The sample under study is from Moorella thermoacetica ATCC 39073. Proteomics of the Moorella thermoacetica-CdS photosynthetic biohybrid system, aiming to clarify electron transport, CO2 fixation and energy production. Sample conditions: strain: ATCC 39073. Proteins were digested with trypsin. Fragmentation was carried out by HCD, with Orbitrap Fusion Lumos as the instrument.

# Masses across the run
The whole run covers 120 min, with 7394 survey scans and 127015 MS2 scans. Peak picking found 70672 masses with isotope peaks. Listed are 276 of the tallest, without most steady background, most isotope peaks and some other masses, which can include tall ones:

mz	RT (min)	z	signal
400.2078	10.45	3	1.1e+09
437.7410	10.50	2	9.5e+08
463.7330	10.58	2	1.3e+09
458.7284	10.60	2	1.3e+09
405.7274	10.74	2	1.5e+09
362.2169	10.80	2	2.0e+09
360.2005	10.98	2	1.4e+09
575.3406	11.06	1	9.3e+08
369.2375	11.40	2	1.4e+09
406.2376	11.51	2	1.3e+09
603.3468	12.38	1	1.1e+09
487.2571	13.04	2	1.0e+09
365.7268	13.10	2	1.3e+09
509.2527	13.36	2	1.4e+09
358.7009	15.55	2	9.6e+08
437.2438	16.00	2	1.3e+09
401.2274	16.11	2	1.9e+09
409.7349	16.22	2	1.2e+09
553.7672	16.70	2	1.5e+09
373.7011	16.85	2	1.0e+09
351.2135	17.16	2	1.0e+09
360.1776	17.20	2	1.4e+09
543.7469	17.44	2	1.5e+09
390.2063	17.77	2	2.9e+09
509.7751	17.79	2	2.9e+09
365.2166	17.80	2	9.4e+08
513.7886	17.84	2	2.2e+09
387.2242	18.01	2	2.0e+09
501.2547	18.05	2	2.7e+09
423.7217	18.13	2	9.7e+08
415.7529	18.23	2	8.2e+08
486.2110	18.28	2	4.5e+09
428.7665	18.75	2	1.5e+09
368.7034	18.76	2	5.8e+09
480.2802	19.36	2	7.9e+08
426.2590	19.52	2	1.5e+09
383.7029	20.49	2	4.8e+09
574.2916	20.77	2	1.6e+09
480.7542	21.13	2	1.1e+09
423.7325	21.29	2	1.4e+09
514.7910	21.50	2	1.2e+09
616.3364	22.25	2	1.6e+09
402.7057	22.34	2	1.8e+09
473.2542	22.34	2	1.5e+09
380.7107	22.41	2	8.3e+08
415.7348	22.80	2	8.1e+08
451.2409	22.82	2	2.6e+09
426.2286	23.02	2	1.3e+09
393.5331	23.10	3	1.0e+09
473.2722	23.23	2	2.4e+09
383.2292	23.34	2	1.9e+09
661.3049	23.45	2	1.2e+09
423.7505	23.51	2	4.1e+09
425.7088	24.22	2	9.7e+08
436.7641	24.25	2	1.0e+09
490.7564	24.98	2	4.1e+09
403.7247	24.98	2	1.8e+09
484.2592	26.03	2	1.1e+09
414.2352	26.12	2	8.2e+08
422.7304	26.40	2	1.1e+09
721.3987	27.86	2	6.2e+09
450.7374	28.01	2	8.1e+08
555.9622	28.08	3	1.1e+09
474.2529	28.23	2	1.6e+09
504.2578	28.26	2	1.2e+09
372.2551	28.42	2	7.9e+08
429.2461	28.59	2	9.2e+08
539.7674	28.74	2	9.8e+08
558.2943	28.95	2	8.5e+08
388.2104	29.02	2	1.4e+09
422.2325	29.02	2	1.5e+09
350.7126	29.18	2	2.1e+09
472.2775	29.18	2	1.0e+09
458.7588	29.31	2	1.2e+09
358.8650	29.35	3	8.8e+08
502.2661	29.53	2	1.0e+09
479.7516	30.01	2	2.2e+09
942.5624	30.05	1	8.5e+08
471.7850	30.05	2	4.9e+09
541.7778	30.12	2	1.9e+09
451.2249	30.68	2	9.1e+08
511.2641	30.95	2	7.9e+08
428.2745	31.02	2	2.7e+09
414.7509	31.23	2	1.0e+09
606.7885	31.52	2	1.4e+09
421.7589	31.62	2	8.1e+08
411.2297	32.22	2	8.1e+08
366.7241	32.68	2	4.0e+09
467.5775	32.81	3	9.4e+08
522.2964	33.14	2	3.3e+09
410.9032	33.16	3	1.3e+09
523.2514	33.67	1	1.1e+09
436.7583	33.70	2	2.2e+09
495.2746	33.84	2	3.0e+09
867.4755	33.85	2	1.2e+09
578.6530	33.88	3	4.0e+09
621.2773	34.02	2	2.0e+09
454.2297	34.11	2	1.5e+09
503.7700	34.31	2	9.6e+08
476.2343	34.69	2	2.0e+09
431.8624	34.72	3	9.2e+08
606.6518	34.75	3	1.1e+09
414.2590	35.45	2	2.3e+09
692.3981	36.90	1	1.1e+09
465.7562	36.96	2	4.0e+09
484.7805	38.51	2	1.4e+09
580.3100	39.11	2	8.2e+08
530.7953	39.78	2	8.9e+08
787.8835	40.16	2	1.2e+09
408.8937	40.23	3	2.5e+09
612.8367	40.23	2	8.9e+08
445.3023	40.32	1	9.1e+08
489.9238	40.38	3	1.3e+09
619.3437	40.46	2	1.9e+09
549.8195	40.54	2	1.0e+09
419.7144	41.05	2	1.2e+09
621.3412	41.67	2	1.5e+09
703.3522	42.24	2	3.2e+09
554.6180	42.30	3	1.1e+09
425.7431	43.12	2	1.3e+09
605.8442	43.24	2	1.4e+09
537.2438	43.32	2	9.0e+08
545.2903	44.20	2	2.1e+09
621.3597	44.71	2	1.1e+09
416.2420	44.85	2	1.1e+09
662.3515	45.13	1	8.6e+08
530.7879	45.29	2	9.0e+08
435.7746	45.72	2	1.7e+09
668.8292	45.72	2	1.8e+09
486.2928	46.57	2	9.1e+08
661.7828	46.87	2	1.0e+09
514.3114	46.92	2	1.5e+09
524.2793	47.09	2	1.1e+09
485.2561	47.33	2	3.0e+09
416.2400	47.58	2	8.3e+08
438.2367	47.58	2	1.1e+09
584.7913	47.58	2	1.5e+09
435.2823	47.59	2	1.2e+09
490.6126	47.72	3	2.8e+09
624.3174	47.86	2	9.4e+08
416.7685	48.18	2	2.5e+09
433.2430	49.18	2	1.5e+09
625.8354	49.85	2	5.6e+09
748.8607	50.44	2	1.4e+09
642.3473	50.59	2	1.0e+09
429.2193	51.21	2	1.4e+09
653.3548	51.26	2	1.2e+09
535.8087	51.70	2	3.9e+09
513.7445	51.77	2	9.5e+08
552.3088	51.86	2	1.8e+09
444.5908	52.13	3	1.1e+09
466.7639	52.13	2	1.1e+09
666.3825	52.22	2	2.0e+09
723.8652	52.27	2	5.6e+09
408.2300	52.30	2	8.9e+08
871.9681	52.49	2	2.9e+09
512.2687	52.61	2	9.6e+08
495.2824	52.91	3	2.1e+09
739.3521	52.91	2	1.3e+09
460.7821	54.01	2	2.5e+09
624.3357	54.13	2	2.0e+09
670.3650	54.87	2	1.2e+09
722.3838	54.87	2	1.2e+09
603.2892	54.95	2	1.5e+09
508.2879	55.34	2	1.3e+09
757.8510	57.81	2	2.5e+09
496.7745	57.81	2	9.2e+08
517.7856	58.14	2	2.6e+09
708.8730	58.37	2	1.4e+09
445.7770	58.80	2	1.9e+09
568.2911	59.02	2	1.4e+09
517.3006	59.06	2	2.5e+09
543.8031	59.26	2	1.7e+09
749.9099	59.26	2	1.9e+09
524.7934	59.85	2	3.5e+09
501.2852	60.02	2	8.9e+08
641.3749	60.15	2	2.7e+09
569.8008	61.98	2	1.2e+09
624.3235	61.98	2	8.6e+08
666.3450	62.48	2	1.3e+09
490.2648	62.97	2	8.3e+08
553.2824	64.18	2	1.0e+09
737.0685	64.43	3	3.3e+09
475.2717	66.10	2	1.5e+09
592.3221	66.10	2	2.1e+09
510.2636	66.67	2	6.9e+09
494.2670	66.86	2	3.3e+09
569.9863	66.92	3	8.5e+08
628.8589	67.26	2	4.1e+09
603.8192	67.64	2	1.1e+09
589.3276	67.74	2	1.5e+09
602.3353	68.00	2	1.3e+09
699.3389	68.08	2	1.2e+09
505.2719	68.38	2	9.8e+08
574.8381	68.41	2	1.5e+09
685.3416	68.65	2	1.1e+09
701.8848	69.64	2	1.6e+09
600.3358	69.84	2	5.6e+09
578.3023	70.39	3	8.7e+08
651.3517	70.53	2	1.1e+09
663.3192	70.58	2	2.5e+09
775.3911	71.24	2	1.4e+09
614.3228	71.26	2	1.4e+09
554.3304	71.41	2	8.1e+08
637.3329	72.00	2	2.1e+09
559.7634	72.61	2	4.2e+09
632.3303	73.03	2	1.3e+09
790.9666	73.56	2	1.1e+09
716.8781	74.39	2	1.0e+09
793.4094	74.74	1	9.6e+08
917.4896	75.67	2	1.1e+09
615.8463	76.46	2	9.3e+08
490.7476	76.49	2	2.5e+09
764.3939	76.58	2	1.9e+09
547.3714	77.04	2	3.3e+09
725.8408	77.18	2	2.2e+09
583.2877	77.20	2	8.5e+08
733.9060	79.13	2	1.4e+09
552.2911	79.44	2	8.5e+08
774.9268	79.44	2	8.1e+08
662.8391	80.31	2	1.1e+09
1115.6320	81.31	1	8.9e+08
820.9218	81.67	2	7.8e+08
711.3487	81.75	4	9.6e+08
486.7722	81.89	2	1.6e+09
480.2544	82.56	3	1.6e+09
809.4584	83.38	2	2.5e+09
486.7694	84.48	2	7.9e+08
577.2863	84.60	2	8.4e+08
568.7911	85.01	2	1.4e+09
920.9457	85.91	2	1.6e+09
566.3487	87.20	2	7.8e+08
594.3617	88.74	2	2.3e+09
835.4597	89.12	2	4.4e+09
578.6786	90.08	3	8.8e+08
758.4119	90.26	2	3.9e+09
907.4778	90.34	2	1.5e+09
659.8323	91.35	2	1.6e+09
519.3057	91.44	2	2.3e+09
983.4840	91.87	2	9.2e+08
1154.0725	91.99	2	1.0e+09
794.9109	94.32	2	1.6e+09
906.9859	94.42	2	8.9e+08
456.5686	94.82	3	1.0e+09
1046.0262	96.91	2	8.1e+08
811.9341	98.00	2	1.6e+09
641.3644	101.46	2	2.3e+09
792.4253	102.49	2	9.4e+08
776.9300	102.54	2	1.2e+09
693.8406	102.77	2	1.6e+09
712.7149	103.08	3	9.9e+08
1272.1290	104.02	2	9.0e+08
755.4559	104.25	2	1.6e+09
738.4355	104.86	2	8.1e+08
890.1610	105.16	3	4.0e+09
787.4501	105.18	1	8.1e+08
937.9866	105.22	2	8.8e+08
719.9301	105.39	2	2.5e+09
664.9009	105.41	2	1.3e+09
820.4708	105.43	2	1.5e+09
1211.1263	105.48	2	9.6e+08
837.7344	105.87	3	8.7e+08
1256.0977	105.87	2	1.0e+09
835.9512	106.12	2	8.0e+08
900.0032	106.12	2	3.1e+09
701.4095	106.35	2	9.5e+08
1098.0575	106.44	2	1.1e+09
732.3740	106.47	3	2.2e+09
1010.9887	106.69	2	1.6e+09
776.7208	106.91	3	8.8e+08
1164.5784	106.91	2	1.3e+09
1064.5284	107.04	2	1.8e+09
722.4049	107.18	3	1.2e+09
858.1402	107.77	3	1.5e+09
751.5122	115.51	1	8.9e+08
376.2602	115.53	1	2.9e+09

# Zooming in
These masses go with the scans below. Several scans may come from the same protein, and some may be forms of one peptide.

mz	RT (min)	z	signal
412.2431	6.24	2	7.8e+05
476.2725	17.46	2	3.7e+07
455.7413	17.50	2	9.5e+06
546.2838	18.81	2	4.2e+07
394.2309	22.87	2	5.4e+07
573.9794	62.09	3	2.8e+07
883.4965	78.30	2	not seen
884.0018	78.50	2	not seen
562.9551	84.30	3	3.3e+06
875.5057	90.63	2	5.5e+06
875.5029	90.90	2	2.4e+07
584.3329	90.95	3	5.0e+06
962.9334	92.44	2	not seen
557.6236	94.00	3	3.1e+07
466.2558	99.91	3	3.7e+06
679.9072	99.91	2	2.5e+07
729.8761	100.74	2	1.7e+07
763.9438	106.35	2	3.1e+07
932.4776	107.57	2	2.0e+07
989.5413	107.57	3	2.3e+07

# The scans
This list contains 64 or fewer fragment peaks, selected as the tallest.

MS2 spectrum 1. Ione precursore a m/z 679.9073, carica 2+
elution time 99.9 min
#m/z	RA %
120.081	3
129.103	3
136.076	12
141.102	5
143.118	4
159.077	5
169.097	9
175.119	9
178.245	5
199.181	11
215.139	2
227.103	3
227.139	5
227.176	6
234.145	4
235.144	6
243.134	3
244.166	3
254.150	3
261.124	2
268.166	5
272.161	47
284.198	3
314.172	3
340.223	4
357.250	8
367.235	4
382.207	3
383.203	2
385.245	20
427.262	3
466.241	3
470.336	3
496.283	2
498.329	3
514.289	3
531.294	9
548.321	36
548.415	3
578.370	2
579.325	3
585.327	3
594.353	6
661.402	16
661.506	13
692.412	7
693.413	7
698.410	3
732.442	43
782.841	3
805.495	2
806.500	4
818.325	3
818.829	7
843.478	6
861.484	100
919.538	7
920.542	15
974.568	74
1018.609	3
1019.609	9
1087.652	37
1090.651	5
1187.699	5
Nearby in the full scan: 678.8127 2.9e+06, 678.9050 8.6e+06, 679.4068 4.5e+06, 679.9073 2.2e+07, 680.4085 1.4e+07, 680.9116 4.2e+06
Labelled peaks:
  175.119 y1 +R
  548.321 y4 +PYI
  661.402 y5 +L
  732.442 y6 +A
  861.484 y7 +E
  974.568 y8 +I
  1087.652 y9 +L
  159.077 b2 +TG
  272.161 b3 +I
  385.245 b4 +L
  498.329 b5 +I
  698.410 b7 +EA
  531.294 y4-17
  843.478 y7-18
  254.150 b3-18
  367.235 b4-18
  244.166 a3
  357.250 a4
  470.336 a5
  199.181 internal IL-28
  215.139 internal IE-28
  227.176 internal IL
  243.134 internal IE
  261.124 internal PY
  284.198 internal GIL
  314.172 internal IEA
  136.076 immonium Y
Best candidate: TGILIEALPYIR
Posterior probability: 0.99
Looks chimeric with: GLPAVNILLYGAR (2+), giving b3 268.166, y4 466.241, y5 579.325, y6 692.412, y7 805.495, y8 919.538, y9 1018.609

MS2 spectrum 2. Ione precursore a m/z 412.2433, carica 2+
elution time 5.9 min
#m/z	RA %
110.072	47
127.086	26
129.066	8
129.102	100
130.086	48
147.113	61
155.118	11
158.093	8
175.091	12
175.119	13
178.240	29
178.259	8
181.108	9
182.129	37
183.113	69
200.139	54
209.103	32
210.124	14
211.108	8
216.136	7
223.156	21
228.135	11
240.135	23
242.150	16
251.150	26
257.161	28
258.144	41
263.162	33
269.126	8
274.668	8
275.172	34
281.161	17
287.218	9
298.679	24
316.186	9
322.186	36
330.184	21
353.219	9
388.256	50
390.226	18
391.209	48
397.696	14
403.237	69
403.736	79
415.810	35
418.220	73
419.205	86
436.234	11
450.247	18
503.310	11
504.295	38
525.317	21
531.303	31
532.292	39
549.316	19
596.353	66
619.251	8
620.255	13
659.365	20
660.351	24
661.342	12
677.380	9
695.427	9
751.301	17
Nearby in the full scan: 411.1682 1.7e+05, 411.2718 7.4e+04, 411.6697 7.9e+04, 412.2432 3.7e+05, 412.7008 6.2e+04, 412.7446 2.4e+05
Labelled peaks:
  147.113 y1 +K
  275.172 y2 +Q
  388.256 y3 +I
  525.317 y4 +H
  263.162 y4^2
  596.353 y5 +A
  298.679 y5^2
  695.427 y6 +V
  228.135 b2 +QV
  436.234 b4 +AH
  549.316 b5 +I
  677.380 b6 +Q
  129.102 y1-18
  130.086 y1-17
  257.161 y2-18
  258.144 y2-17
  210.124 b2-18
  211.108 b2-17
  281.161 b3-18
  418.220 b4-18
  419.205 b4-17
  531.303 b5-18
  532.292 b5-17
  659.365 b6-18
  660.351 b6-17
  330.184 b6-18^2
  200.139 a2
  403.237 precursor-18^2
  403.736 precursor-17^2
  181.108 internal AH-28
  209.103 internal AH
  223.156 internal HI-28
  242.150 internal IQ
  251.150 internal HI
  322.186 internal AHI
  450.247 internal AHIQ
  110.072 immonium H
Best candidate: QVAHIQK
Posterior probability: 0.99

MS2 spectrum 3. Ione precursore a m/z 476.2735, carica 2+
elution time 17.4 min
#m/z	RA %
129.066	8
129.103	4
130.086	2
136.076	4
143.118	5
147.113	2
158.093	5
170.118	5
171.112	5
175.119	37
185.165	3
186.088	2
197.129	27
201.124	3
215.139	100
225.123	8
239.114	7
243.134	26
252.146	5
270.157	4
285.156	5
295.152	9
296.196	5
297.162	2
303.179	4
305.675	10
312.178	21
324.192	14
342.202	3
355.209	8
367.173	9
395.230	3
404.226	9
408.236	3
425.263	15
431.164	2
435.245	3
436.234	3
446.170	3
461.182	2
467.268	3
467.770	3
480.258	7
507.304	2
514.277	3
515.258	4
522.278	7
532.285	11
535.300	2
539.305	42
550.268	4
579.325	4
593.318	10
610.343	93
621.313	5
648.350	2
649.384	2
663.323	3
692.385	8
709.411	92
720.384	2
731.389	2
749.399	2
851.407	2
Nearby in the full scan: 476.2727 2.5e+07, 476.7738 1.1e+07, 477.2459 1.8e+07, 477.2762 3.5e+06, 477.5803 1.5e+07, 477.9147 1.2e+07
Labelled peaks:
  175.119 y1 +R
  312.178 y2 +H
  425.263 y3 +I
  539.305 y4 +N
  270.157 y4^2
  610.343 y5 +A
  305.675 y5^2
  709.411 y6 +V
  355.209 y6^2
  243.134 b2 +EI
  342.202 b3 +V
  158.093 y1-17
  295.152 y2-17
  408.236 y3-17
  522.278 y4-17
  593.318 y5-17
  297.162 y5-17^2
  692.385 y6-17
  225.123 b2-18
  324.192 b3-18
  395.230 b4-18
  215.139 a2
  467.268 precursor-18^2
  143.118 internal VA-28
  171.112 internal VA
  186.088 internal AN
  285.156 internal VAN
  467.770 precursor-18^2 iso1
Best candidate: EIVANIHR
Posterior probability: 0.99
Looks chimeric with: THQIVSTMQTGAR (3+), giving b2 239.114, y3 303.179, b3 367.173, y4 404.226, b4 480.258, y5 532.285, b5 579.325, y6 663.323, y8 851.407

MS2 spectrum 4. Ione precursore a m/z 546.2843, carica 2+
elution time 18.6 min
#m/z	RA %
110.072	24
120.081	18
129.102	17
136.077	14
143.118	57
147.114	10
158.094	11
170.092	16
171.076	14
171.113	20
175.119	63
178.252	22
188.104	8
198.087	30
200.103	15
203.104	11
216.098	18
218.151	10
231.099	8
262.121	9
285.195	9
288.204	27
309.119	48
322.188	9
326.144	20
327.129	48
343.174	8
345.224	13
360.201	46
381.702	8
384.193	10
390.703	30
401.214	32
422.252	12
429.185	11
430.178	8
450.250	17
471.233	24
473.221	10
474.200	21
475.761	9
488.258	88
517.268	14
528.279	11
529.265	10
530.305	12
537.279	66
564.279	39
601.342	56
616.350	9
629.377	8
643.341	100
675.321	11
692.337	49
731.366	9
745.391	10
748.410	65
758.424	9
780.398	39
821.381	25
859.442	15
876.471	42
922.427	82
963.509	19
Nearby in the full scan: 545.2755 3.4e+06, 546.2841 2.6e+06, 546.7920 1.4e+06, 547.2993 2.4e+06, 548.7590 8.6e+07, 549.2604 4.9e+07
Labelled peaks:
  175.119 y1 +R
  360.201 y3 +GQ
  488.258 y4 +Q
  601.342 y5 +I
  748.410 y6 +F
  876.471 y7 +Q
  963.509 y8 +S
  216.098 b2 +QS
  158.094 y1-17
  343.174 y3-17
  471.233 y4-17
  859.442 y7-17
  198.087 b2-18
  326.144 b3-18
  327.129 b3-17
  474.200 b4-17
  188.104 a2
  537.279 precursor-18^2
  120.081 immonium F
Best candidate: QSQFIQGQR
Posterior probability: 0.99
Looks chimeric with: AVTEQYPER (2+), giving b2 171.113, y3 401.214, b5 529.265, y4 564.279, y5 692.337, y6 821.381, y7 922.427

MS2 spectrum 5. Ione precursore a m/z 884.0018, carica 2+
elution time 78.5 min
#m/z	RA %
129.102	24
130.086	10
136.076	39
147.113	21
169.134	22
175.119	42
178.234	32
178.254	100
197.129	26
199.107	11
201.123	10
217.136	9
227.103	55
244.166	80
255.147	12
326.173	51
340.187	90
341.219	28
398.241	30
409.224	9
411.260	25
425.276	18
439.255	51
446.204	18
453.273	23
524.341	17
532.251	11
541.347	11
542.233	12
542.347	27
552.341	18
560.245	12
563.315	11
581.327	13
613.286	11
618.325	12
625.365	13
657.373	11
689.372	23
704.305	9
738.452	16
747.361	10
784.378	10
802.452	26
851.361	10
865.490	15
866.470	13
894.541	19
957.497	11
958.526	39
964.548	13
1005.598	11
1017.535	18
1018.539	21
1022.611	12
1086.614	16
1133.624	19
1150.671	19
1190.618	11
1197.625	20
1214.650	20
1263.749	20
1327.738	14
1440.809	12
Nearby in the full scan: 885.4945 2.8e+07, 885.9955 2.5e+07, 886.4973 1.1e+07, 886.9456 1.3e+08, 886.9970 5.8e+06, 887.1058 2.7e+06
Labelled peaks:
  147.113 y1 +K
  244.166 y2 +P
  618.325 y6
  689.372 y7 +A
  802.452 y8 +I
  958.526 y10 +GV
  1086.614 y11 +Q
  1214.650 y12 +Q
  1327.738 y13 +I
  1440.809 y14 +L
  197.129 b2 +VP
  326.173 b3 +E
  439.255 b4 +L
  552.341 b5 +I
  865.490 b8 +QQG
  964.548 b9 +V
  129.102 y1-18
  130.086 y1-17
  625.365 y7-64
  738.452 y8-64
  894.541 y10-64
  1197.625 y12-17
  1263.749 y13-64
  169.134 a2
  411.260 a4
  524.341 a5
  340.187 internal PEL
  341.219 internal GVIA
  398.241 internal QGVI
  453.273 internal PELI
  581.327 internal PELIQ
Best candidate: VPELIQQGVIAGGM[Oxidation]IPK as its M+1 isotope
Posterior probability: 0.99

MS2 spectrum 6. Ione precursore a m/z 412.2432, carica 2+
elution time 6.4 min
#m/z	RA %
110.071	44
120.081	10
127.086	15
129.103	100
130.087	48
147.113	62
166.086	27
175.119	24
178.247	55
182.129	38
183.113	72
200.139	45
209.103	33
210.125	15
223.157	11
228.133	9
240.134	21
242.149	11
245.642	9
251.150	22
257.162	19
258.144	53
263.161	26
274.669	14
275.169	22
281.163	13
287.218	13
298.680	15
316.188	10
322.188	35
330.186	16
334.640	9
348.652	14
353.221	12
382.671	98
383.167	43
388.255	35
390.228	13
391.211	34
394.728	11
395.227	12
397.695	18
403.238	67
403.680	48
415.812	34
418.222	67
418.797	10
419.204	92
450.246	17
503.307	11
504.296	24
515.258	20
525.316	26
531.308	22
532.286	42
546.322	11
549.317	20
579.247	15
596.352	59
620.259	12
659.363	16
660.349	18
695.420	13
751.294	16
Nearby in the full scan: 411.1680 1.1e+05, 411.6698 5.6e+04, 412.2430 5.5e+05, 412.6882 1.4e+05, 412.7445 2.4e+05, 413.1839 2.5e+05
The same precursor as scan 2 and at about the same time. Shared peaks include scan 2's y1, y2, y3, y4, y4^2, y5, y5^2 and y6.
Labelled peaks:
  147.113 y1 +K
  275.169 y2 +Q
  388.255 y3 +I
  525.316 y4 +H
  263.161 y4^2
  596.352 y5 +A
  298.680 y5^2
  695.420 y6 +V
  228.133 b2 +QV
  549.317 b5 +AHI
  129.103 y1-18
  130.087 y1-17
  257.162 y2-18
  258.144 y2-17
  210.125 b2-18
  281.163 b3-18
  418.222 b4-18
  419.204 b4-17
  531.308 b5-18
  532.286 b5-17
  659.363 b6-18
  660.349 b6-17
  330.186 b6-18^2
  200.139 a2
  403.238 precursor-18^2
  209.103 internal AH
  223.157 internal HI-28
  242.149 internal IQ
  251.150 internal HI
  322.188 internal AHI
  450.246 internal AHIQ
  110.071 immonium H
Best candidate: QVAHIQK
Posterior probability: 0.99

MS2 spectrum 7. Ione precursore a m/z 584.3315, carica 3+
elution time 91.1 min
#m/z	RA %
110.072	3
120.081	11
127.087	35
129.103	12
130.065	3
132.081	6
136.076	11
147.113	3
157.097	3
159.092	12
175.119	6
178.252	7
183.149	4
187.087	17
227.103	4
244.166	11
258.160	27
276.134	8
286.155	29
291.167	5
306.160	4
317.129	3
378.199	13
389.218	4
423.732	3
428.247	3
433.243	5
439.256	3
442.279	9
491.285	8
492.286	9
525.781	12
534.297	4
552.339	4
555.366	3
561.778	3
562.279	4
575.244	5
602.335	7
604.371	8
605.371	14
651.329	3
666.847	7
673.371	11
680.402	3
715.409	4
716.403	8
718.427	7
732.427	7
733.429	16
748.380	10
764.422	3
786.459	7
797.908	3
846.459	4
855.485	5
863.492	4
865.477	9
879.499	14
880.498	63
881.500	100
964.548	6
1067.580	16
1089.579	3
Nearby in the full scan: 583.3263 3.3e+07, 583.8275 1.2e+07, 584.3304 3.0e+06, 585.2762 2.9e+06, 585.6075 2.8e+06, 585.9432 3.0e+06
Labelled peaks:
  147.113 y1 +K
  244.166 y2 +P
  602.335 y6
  673.371 y7 +A
  786.459 y8 +I
  439.256 b4
  552.339 b5 +I
  680.402 b6 +Q
  865.477 b8 +QG
  964.548 b9 +V
  129.103 y1-18
Best candidate: VPELIQQGVIAGGMIPK as its M+1 isotope
Posterior probability: 0.85

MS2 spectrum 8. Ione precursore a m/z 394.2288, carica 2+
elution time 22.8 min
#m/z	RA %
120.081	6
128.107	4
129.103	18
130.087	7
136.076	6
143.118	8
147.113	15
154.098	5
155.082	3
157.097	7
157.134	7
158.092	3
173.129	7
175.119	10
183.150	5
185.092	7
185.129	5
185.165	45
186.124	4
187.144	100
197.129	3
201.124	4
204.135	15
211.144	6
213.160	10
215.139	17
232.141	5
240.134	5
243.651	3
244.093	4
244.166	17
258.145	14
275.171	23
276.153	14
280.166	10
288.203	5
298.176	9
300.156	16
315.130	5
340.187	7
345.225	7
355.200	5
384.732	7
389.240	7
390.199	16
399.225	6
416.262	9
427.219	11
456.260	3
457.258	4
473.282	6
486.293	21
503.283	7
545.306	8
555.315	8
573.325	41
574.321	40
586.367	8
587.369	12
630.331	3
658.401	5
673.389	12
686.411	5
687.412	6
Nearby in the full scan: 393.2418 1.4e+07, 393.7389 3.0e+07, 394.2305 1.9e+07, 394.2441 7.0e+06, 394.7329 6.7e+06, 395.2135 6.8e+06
Labelled peaks:
  147.113 y1 +K
  276.153 y2 +E
  389.240 y3 +L
  486.293 y4 +P
  243.651 y4^2
  573.325 y5 +S
  686.411 y6 +L
  215.139 b2 +TL
  399.225 b4 +SP
  129.103 y1-18
  130.087 y1-17
  258.145 y2-18
  555.315 y5-18
  197.129 b2-18
  187.144 a2
  280.166 internal LSP-18
  298.176 internal LSP
  340.187 internal PLE
  427.219 internal SPLE
Best candidate: TLSPLEK
Posterior probability: 0.90
Looks chimeric with: IVALDAGK (2+), giving y2 204.135, b2 213.160, y3 275.171, y4 390.199, y5 503.283, y6 574.321, y7 673.389

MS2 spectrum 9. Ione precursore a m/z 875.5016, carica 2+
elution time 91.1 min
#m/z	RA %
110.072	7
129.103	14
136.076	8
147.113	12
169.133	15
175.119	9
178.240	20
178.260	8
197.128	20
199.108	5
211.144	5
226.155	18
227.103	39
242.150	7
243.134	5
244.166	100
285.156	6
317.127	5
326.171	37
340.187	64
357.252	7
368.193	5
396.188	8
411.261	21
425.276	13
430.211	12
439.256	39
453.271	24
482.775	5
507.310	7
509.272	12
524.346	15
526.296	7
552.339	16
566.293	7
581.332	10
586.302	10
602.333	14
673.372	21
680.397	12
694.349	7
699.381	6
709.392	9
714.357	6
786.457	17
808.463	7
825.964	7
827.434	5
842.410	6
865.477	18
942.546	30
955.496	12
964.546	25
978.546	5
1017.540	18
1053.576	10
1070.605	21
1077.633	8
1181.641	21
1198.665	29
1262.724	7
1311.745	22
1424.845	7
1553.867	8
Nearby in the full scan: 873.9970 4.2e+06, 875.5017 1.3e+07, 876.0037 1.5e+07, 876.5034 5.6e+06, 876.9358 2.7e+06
Labelled peaks:
  147.113 y1 +K
  244.166 y2 +P
  357.252 y3 +I
  602.333 y6 +GGM
  673.372 y7 +A
  786.457 y8 +I
  942.546 y10 +GV
  1070.605 y11 +Q
  1198.665 y12 +Q
  1311.745 y13 +I
  1424.845 y14 +L
  1553.867 y15 +E
  825.964 y16^2 +P
  197.128 b2 +VP
  326.171 b3 +E
  439.256 b4 +L
  552.339 b5 +I
  680.397 b6 +Q
  808.463 b7 +Q
  865.477 b8 +G
  964.546 b9 +V
  1077.633 b10 +I
  1262.724 b13 +AGG
  129.103 y1-18
  226.155 y2-18
  1053.576 y11-17
  1181.641 y12-17
  169.133 a2
  411.261 a4
  524.346 a5
  199.108 internal PE-28
  211.144 internal IP
  227.103 internal PE
  242.150 internal IQ
  243.134 internal EL
  285.156 internal QGV
  317.127 internal AGGM
  340.187 internal PEL
  453.271 internal PELI
  581.332 internal PELIQ
  709.392 internal PELIQQ
Best candidate: VPELIQQGVIAGGMIPK
Posterior probability: 0.99

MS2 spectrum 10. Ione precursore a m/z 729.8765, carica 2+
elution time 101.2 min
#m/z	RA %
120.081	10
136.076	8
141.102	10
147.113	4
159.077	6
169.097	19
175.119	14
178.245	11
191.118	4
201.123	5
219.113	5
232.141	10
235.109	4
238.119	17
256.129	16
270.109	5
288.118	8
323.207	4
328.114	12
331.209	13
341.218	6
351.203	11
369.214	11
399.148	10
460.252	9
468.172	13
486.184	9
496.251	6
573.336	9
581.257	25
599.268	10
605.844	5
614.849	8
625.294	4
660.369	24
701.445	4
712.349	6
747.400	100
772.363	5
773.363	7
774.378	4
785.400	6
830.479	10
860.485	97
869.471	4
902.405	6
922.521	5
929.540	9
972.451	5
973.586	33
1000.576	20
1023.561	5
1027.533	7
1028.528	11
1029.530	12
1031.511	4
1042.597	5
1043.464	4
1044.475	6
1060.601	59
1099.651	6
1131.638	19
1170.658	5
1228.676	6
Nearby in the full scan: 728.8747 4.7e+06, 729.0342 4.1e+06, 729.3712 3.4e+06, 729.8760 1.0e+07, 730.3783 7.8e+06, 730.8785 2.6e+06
Labelled peaks:
  175.119 y1 +R
  232.141 y2 +G
  331.209 y3 +V
  460.252 y4 +E
  573.336 y5 +L
  660.369 y6 +S
  747.400 y7 +S
  860.485 y8 +I
  1060.601 y10 +SL
  1131.638 y11 +A
  614.849 y12^2 +P
  328.114 b3 +DDP
  399.148 b4 +A
  486.184 b5 +S
  599.268 b6 +L
  712.349 b7 +I
  1042.597 y10-18
  605.844 y12-18^2
  468.172 b5-18
  581.257 b6-18
  141.102 internal PA-28
  159.077 internal AS
  169.097 internal PA
  201.123 internal SL
  238.119 internal PAS-18
  256.129 internal PAS
  369.214 internal PASL
Best candidate: DDPASLISSLEVGR
Posterior probability: 0.99
Looks chimeric with: ESAAVAVESGLIVGR (2+), giving b3 288.118, y8 830.479, y9 929.540, y10 1000.576, y11 1099.651

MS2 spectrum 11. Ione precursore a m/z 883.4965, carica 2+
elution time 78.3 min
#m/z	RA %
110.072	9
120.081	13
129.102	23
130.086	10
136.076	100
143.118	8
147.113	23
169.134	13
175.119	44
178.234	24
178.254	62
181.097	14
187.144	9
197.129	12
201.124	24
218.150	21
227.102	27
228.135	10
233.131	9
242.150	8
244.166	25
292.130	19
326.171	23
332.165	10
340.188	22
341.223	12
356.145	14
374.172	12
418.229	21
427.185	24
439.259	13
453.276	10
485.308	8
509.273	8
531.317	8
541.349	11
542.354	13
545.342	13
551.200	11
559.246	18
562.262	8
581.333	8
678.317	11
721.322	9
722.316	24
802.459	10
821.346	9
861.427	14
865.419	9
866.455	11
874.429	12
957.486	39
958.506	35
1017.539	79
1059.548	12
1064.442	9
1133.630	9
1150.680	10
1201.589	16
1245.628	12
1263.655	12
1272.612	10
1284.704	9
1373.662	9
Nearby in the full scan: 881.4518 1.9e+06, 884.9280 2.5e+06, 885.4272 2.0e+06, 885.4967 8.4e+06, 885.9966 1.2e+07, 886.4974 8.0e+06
Compared with scan 9, this peptide measures about 15.99 Da heavier. Recurring here: that scan's b2, b3, b4, y1 and y2. Shifted by that mass: scan 9's y8 to 802.459.
Labelled peaks:
  147.113 y1 +K
  244.166 y2 +P
  802.459 y8
  197.129 b2 +VP
  326.171 b3 +E
  439.259 b4 +L
  129.102 y1-18
  130.086 y1-17
  169.134 a2
Best candidate: VPELIQQGVIAGGM[Oxidation]IPK
Posterior probability: 0.90

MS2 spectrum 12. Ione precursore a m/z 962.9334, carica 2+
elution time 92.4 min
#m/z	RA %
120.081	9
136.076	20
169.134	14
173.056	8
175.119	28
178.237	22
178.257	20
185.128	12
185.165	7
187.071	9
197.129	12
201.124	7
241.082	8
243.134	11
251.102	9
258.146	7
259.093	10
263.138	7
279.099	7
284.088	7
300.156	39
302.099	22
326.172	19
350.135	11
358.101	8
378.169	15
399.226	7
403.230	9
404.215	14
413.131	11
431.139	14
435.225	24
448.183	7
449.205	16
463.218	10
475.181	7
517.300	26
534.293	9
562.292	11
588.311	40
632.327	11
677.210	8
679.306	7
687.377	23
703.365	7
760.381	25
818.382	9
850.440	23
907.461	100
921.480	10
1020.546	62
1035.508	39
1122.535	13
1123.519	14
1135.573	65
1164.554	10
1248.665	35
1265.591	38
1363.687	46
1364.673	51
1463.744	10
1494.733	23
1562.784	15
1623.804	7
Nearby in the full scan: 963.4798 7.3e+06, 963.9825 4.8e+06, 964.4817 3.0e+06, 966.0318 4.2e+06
Labelled peaks:
  175.119 y1 +R
  403.230 y3 +VE
  588.311 y5 +GQ
  687.377 y6 +V
  850.440 y7 +Y
  907.461 y8 +G
  1020.546 y9 +L
  1135.573 y10 +D
  1248.665 y11 +L
  1363.687 y12 +D
  1494.733 y13 +M
  173.056 b2 +DG
  302.099 b3 +E
  431.139 b4 +E
  677.210 b6 +MD
  284.088 b3-18
  413.131 b4-18
  187.071 internal GE
  241.082 internal EE-18
  259.093 internal EE
  263.138 internal YV
  399.226 internal LDLG
  449.205 internal DLGY
  136.076 immonium Y
Best candidate: DGEEMDLDLGYVGQVER
Posterior probability: 0.99

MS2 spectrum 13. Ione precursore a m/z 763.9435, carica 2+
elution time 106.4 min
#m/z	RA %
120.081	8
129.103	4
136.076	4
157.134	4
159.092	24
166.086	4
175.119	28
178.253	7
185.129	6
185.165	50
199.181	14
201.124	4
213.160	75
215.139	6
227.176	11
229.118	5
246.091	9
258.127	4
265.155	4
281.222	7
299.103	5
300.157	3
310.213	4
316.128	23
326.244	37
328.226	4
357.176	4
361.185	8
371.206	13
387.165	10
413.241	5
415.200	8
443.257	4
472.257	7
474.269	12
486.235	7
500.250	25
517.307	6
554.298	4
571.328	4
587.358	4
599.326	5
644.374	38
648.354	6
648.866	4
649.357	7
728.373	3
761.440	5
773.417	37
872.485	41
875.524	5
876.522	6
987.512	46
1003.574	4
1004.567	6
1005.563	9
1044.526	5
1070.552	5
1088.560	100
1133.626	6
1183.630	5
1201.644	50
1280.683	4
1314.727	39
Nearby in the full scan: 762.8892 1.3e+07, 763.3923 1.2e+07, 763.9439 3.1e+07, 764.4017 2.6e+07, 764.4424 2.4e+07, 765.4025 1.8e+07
Labelled peaks:
  175.119 y1 +R
  361.185 y3 +AD
  474.269 y4 +L
  587.358 y5 +I
  644.374 y6 +G
  773.417 y7 +E
  872.485 y8 +V
  987.512 y9 +D
  1088.560 y10 +T
  1201.644 y11 +L
  1314.727 y12 +L
  213.160 b2 +LV
  326.244 b3 +L
  1070.552 y10-18
  1183.630 y11-18
  648.866 y12-18^2
  649.357 y12-17^2
  185.165 a2
  157.134 internal LA-28
  185.129 internal LA
  199.181 internal LL-28
  201.124 internal VE-28
  215.139 internal LT
  227.176 internal LL
  229.118 internal VE
  300.157 internal EGI
  310.213 internal LLT-18
  328.226 internal LLT
  413.241 internal EGIL
Best candidate: LVLLTDVEGILADR
Posterior probability: 0.99

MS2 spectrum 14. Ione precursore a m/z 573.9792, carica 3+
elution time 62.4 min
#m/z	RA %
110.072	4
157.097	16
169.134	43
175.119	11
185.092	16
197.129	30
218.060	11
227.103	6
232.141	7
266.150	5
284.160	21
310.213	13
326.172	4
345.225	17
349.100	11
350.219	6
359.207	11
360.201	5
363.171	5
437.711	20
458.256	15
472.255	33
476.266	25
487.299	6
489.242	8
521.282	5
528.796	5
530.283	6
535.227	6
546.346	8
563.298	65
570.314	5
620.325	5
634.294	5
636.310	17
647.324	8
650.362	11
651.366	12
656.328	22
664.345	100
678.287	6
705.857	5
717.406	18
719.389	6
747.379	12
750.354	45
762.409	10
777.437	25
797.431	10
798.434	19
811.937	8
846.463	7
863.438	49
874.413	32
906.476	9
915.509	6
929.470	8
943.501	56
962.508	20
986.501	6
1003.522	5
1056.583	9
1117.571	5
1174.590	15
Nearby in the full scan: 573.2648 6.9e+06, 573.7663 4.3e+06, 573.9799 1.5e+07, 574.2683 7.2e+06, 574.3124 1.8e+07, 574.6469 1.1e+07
Labelled peaks:
  175.119 y1 +R
  232.141 y2 +G
  345.225 y3 +L
  476.266 y4 +M
  563.298 y5 +S
  664.345 y6 +T
  777.437 y7 +I
  906.476 y8 +E
  1003.522 y9 +P
  1117.571 y11 +GG
  1174.590 y12 +G
  656.328 y13^2 +H
  705.857 y14^2 +V
  762.409 y15^2 +I
  811.937 y16^2 +V
  197.129 b2 +PV
  310.213 b3 +I
  546.346 b5 +VH
  717.406 b8 +GGG
  359.207 b8^2
  943.501 b10 +PE
  472.255 b10^2
  1056.583 b11 +I
  528.796 b11^2
  458.256 y4-18
  647.324 y6-17
  986.501 y9-17
  570.314 b12-18^2
  169.134 a2
  915.509 a10
  227.103 internal PE
  350.219 internal IVH
  110.072 immonium H
Best candidate: PVIVHGGGPEITSMLGR
Posterior probability: 0.99

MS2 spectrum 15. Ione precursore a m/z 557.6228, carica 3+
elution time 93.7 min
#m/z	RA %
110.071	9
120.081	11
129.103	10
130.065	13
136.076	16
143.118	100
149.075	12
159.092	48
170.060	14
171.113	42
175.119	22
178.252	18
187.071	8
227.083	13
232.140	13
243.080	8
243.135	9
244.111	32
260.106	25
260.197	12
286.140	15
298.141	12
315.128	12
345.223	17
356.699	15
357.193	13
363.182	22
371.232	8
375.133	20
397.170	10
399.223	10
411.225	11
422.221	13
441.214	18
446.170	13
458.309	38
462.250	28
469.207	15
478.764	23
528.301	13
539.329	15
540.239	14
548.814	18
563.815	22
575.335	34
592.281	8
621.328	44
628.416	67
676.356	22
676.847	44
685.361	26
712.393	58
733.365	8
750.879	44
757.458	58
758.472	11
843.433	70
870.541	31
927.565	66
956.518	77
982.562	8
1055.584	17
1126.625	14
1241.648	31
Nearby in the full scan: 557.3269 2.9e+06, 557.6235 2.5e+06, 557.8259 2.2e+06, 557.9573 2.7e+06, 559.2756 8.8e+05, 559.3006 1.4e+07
Labelled peaks:
  175.119 y1 +R
  363.182 y3 +GM
  462.250 y4 +V
  575.335 y5 +L
  712.393 y6 +H
  356.699 y6^2
  843.433 y7 +M
  422.221 y7^2
  956.518 y8 +L
  478.764 y8^2
  1055.584 y9 +V
  528.301 y9^2
  1126.625 y10 +A
  563.815 y10^2
  1241.648 y11 +D
  621.328 y11^2
  685.361 y12^2 +Q
  750.879 y13^2 +M
  171.113 b2 +AV
  676.356 y12-18^2
  676.847 y12-17^2
  143.118 a2
  187.071 internal DA
  260.106 internal MQ
  286.140 internal DAV
  315.128 internal QDA
  375.133 internal MQD
  399.223 internal DAVL
  446.170 internal MQDA
  110.071 immonium H
Best candidate: AVMQDAVLMHLVGMR
Posterior probability: 0.99

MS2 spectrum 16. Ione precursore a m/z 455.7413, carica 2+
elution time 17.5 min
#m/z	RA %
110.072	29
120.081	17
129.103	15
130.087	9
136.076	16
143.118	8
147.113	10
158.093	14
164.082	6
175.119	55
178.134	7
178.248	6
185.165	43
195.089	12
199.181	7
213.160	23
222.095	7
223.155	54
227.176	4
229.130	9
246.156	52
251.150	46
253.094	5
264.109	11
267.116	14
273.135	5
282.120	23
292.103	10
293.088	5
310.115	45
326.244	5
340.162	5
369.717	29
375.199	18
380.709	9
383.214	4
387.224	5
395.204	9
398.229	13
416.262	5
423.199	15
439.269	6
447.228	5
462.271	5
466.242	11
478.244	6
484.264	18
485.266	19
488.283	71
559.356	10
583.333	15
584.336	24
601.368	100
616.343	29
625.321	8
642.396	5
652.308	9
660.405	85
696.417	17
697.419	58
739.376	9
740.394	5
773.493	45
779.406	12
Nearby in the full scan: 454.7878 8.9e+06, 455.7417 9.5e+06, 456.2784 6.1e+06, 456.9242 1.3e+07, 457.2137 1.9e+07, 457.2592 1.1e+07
Labelled peaks:
  175.119 y1 +R
  246.156 y2 +A
  375.199 y3 +E
  488.283 y4 +I
  601.368 y5 +L
  369.717 y6^2 +H
  398.229 y7^2 +G
  310.115 b3 +DGH
  423.199 b4 +L
  158.093 y1-17
  229.130 y2-17
  584.336 y5-17
  292.103 b3-18
  282.120 a3
  395.204 a4
  447.228 precursor-17^2
  195.089 internal GH
  199.181 internal LI-28
  223.155 internal HL-28
  227.176 internal LI
  251.150 internal HL
  110.072 immonium H
Best candidate: DGHLIEAR
Posterior probability: 0.99
Looks chimeric with: VILVTAHR (2+), giving b2 213.160, b3 326.244, y3 383.214, y4 484.264, y5 583.333, y6 696.417

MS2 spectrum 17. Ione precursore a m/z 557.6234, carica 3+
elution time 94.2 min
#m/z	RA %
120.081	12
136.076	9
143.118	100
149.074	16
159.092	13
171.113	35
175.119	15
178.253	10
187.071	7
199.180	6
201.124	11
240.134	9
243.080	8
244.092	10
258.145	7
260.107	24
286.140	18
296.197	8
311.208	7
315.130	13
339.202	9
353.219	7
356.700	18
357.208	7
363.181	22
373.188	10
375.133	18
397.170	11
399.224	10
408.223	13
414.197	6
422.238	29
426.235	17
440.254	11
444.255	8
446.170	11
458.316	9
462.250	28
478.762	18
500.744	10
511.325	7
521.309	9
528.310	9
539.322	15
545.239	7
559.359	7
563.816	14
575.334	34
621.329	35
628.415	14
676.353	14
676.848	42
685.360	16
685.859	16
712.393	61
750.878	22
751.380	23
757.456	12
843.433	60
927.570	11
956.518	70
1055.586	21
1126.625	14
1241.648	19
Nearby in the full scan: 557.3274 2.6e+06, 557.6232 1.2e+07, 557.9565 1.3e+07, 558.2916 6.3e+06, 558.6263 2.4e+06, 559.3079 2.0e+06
The same precursor as scan 15 and at about the same time. Recurring here: that scan's y8^2, y9, y10, y10^2, y11, y11^2, y12^2 and y13^2.
Labelled peaks:
  175.119 y1 +R
  363.181 y3 +GM
  462.250 y4 +V
  575.334 y5 +L
  712.393 y6 +H
  356.700 y6^2
  843.433 y7 +M
  956.518 y8 +L
  478.762 y8^2
  1055.586 y9 +V
  1126.625 y10 +A
  563.816 y10^2
  1241.648 y11 +D
  621.329 y11^2
  685.360 y12^2 +Q
  750.878 y13^2 +M
  171.113 b2 +AV
  545.239 b5 +MQD
  676.353 y12-18^2
  676.848 y12-17^2
  143.118 a2
  187.071 internal DA
  244.092 internal QD
  260.107 internal MQ
  286.140 internal DAV
  315.130 internal QDA
  375.133 internal MQD
  399.224 internal DAVL
  414.197 internal QDAV
  446.170 internal MQDA
  685.859 y12^2 iso1
  751.380 y13^2 iso1
Best candidate: AVMQDAVLMHLVGMR
Posterior probability: 0.99

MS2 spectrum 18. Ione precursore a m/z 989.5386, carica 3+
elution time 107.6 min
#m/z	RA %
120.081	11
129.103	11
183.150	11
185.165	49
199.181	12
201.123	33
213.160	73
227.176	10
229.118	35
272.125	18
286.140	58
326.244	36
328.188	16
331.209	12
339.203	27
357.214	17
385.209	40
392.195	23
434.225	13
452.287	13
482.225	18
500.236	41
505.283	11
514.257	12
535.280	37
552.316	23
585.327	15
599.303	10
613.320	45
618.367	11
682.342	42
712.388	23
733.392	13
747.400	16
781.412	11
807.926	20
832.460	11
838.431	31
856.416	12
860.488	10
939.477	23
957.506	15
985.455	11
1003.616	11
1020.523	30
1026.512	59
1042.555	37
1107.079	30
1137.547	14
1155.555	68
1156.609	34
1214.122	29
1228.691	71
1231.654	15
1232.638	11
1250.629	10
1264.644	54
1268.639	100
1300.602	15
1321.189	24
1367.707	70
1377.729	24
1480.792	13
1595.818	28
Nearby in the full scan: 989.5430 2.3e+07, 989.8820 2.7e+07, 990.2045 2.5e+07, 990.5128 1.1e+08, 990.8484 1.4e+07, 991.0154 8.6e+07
Against scan 10, this peptide measures about 1507.86 Da heavier. The peaks in common include that scan's y3, y7 and y8.
Labelled peaks:
  331.209 y3 +VGR
  747.400 y7
  860.488 y8 +I
  1228.691 y12
  807.926 y15^2 +RDD
  957.506 y18^2 +LAD
  1042.555 y20^2 +GI
  1107.079 y21^2 +E
  1156.609 y22^2 +V
  1214.122 y23^2 +D
  1264.644 y24^2 +T
  1321.189 y25^2 +L
  1377.729 y26^2 +L
  213.160 b2 +LV
  326.244 b3 +L
  185.165 a2
Best candidate: LVLLTDVEGILADRDDPASLISSLEVGR
Posterior probability: 0.90
Looks chimeric with: DLGVDIVIESTGVFTDATK (2+), giving b2 229.118, b3 286.140, b4 385.209, y4 434.225, b5 500.236, b6 613.320, y6 682.342, b7 712.388, y7 781.412, y8 838.431, y9 939.477, y10 1026.512, y11 1155.555, y12 1268.639, y13 1367.707, y14 1480.792, y15 1595.818

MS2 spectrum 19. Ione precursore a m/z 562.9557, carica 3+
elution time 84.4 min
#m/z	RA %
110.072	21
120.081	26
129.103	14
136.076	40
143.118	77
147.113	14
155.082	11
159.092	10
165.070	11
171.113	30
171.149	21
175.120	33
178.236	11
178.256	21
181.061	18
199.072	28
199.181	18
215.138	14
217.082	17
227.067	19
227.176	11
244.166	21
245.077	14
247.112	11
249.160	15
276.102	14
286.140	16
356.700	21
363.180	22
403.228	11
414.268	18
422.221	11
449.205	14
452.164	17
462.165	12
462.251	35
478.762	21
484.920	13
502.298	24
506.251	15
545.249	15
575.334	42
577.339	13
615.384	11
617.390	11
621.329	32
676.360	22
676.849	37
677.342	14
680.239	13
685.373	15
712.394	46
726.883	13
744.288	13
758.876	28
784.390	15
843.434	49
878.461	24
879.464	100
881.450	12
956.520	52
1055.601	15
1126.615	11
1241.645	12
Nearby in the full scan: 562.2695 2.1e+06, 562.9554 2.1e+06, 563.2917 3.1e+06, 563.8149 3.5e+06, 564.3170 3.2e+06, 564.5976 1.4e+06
Against scan 17, the neutral mass is about 16.00 Da heavier. Recurring here: that scan's y6, y6^2, y7, y8, y8^2, y10, y11 and y11^2. Shifted by that mass, divided by the ion's charge: scan 17's y13^2 to 758.876.
Labelled peaks:
  175.120 y1 +R
  363.180 y3 +GM
  462.251 y4 +V
  575.334 y5 +L
  712.394 y6 +H
  356.700 y6^2
  843.434 y7 +M
  422.221 y7^2
  956.520 y8 +L
  478.762 y8^2
  1126.615 y10 +AV
  1241.645 y11 +D
  621.329 y11^2
  758.876 y13^2 +M[Oxidation]Q
  506.251 y13^3
  171.113 b2 +AV
  676.360 y12-18^2
  676.849 y12-17^2
  143.118 a2
  247.112 internal VM[Oxidation]
  276.102 internal M[Oxidation]Q
  286.140 internal DAV
  462.165 internal M[Oxidation]QDA
  110.072 immonium H
Best candidate: AVM[Oxidation]QDAVLMHLVGMR
Posterior probability: 0.99

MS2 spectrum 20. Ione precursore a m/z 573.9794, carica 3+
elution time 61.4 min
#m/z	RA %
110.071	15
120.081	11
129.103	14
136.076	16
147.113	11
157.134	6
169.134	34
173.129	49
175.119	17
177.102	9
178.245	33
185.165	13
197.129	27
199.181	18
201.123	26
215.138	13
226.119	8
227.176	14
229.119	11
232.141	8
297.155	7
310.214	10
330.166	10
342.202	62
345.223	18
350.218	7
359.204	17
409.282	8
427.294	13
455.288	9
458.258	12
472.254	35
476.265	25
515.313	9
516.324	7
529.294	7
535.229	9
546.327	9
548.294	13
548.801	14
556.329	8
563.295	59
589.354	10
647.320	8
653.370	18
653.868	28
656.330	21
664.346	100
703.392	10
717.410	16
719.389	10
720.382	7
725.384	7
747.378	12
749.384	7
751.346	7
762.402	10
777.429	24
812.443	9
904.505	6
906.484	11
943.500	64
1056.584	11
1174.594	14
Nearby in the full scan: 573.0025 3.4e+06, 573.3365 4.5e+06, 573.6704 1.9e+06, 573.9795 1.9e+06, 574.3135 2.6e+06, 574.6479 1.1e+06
Same precursor as scan 14. Recurring here: that scan's y3, y4, y5, y6, y7, y12, y13^2 and y15^2.
Labelled peaks:
  175.119 y1 +R
  232.141 y2 +G
  345.223 y3 +L
  476.265 y4 +M
  563.295 y5 +S
  664.346 y6 +T
  777.429 y7 +I
  1174.594 y12
  656.330 y13^2 +H
  762.402 y15^2 +IV
  197.129 b2 +PV
  310.214 b3 +I
  409.282 b4 +V
  717.410 b8
  359.204 b8^2
  943.500 b10 +PE
  472.254 b10^2
  1056.584 b11 +I
  458.258 y4-18
  647.320 y6-17
  169.134 a2
  215.138 internal IT
  350.218 internal IVH
  110.071 immonium H
Best candidate: PVIVHGGGPEITSMLGR
Posterior probability: 0.99

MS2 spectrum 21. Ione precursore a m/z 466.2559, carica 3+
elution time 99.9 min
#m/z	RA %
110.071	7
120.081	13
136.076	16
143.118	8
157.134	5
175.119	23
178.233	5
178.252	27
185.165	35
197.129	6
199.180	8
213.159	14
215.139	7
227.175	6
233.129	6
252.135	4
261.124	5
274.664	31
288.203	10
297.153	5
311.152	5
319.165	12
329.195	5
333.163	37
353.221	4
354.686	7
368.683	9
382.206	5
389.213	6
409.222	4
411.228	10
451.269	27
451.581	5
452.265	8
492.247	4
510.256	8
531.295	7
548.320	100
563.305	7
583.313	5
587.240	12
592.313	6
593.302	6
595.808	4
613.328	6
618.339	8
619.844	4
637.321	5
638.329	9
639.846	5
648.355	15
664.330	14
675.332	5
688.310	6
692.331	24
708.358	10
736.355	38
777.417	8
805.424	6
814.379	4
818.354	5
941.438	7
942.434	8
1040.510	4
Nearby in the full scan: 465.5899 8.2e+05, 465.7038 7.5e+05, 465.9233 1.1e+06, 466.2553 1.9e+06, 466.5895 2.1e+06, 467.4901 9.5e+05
Relative to scan 1, this peptide measures about 37.95 Da heavier. The peaks in common include scan 1's y1 and y4. Moved by the same mass: scan 1's b7 to 736.355.
Labelled peaks:
  175.119 y1 +R
  288.203 y2 +I
  451.269 y3 +Y
  548.320 y4 +P
  274.664 y4^2
  563.305 y9^2
  619.844 y10^2 +I
  648.355 y11^2 +G
  736.355 b7
  531.295 y4-17
  639.846 y11-17^2
  708.358 a7
  136.076 immonium Y
Best candidate: TGILIEALPYIR + a calcium ion in place of two protons (+37.947 Da) (site open)
Posterior probability: 0.90

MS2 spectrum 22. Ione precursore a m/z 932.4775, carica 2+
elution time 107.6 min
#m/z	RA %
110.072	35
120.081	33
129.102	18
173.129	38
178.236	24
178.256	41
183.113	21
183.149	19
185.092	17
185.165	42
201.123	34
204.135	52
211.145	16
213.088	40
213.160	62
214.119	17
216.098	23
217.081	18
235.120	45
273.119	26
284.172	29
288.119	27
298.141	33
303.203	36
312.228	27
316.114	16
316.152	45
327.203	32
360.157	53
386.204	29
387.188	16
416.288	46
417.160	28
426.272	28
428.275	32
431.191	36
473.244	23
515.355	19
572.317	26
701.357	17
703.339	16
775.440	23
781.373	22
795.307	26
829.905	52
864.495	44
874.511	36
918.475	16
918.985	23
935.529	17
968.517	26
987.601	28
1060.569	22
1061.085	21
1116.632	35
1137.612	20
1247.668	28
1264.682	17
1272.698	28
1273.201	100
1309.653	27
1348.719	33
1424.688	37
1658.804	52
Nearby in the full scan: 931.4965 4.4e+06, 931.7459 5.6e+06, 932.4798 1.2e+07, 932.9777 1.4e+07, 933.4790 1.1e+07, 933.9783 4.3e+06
Labelled peaks:
  204.135 y2 +GK
  303.203 y3 +V
  416.288 y4 +L
  515.355 y5 +V
  775.440 y7 +EM
  874.511 y8 +V
  987.601 y9 +I
  1116.632 y10 +E
  1247.668 y11 +M
  1348.719 y12 +T
  201.123 b2 +VT
  316.152 b3 +D
  387.188 b4 +A
  129.102 y1-18
  183.113 b2-18
  298.141 b3-18
  173.129 a2
  288.119 internal TDA
  312.228 internal VLV
  316.114 internal DAE
  360.157 internal VEM
  417.160 internal TDAE
  473.244 internal MEIV
Best candidate: VTDAETMEIVEMVLVGK
Posterior probability: 0.99

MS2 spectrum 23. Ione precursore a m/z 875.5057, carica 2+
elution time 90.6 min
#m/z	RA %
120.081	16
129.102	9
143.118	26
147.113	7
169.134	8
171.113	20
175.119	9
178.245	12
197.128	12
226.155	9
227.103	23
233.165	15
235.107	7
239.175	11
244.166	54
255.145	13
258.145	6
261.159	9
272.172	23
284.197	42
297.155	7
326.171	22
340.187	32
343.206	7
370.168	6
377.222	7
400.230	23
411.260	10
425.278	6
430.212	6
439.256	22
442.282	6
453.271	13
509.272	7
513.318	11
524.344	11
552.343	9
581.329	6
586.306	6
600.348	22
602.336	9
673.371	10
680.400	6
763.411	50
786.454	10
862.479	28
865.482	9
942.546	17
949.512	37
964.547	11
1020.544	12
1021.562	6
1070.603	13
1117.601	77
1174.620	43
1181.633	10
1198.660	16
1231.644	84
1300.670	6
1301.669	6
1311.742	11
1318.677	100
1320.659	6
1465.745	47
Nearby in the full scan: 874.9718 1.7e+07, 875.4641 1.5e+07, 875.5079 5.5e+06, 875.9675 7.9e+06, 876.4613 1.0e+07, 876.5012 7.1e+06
The same precursor as scan 9. The peaks in common include that scan's y2, y6, y7, y8, y10, y11, y12 and y13.
Labelled peaks:
  147.113 y1 +K
  244.166 y2 +P
  602.336 y6
  673.371 y7 +A
  786.454 y8 +I
  942.546 y10 +GV
  1070.603 y11 +Q
  1198.660 y12 +Q
  1311.742 y13 +I
  197.128 b2 +VP
  326.171 b3 +E
  439.256 b4 +L
  552.343 b5 +I
  680.400 b6 +Q
  865.482 b8 +QG
  964.547 b9 +V
  129.102 y1-18
  226.155 y2-18
  1181.633 y12-17
  169.134 a2
  411.260 a4
  524.344 a5
  284.197 internal VIA
  340.187 internal PEL
  453.271 internal PELI
  581.329 internal PELIQ
Best candidate: VPELIQQGVIAGGMIPK
Posterior probability: 0.90

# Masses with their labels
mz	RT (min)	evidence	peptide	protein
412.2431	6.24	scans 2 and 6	QVAHIQK	argB
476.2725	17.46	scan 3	EIVANIHR	argB
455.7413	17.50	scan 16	DGHLIEAR	argB
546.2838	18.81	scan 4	QSQFIQGQR	argB
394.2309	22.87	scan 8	TLSPLEK	argB
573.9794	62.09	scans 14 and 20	PVIVHGGGPEITSMLGR	argB
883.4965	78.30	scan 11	VPELIQQGVIAGGM[Oxidation]IPK	argB
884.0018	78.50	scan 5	VPELIQQGVIAGGM[Oxidation]IPK as its M+1 isotope	argB
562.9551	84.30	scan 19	AVM[Oxidation]QDAVLMHLVGMR	argB
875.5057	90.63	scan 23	VPELIQQGVIAGGMIPK	argB
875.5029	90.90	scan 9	VPELIQQGVIAGGMIPK	argB
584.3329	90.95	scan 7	VPELIQQGVIAGGMIPK as its M+1 isotope	argB
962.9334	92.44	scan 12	DGEEMDLDLGYVGQVER	argB
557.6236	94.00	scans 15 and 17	AVMQDAVLMHLVGMR	argB
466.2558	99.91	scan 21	TGILIEALPYIR, carrying a calcium ion in place of two protons (+37.947 Da) at an undetermined site	argB
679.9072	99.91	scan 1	TGILIEALPYIR	argB
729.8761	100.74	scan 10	DDPASLISSLEVGR	argB
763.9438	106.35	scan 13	LVLLTDVEGILADR	argB
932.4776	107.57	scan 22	VTDAETMEIVEMVLVGK	argB
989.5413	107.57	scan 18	LVLLTDVEGILADRDDPASLISSLEVGR	argB

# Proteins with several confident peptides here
- Scans 1, 2, 3, 4, 5, 6, 7, 8, 9, 10, 11, 12, 13, 14, 15, 16, 17, 18, 19, 20, 21, 22 and 23: 14 peptides of Acetylglutamate kinase (argB, Q2RG64). These scans cover residues 2-20, 44-75, 79-104, 108-115, 127-134, 136-159 and 209-253 of its 296 residues.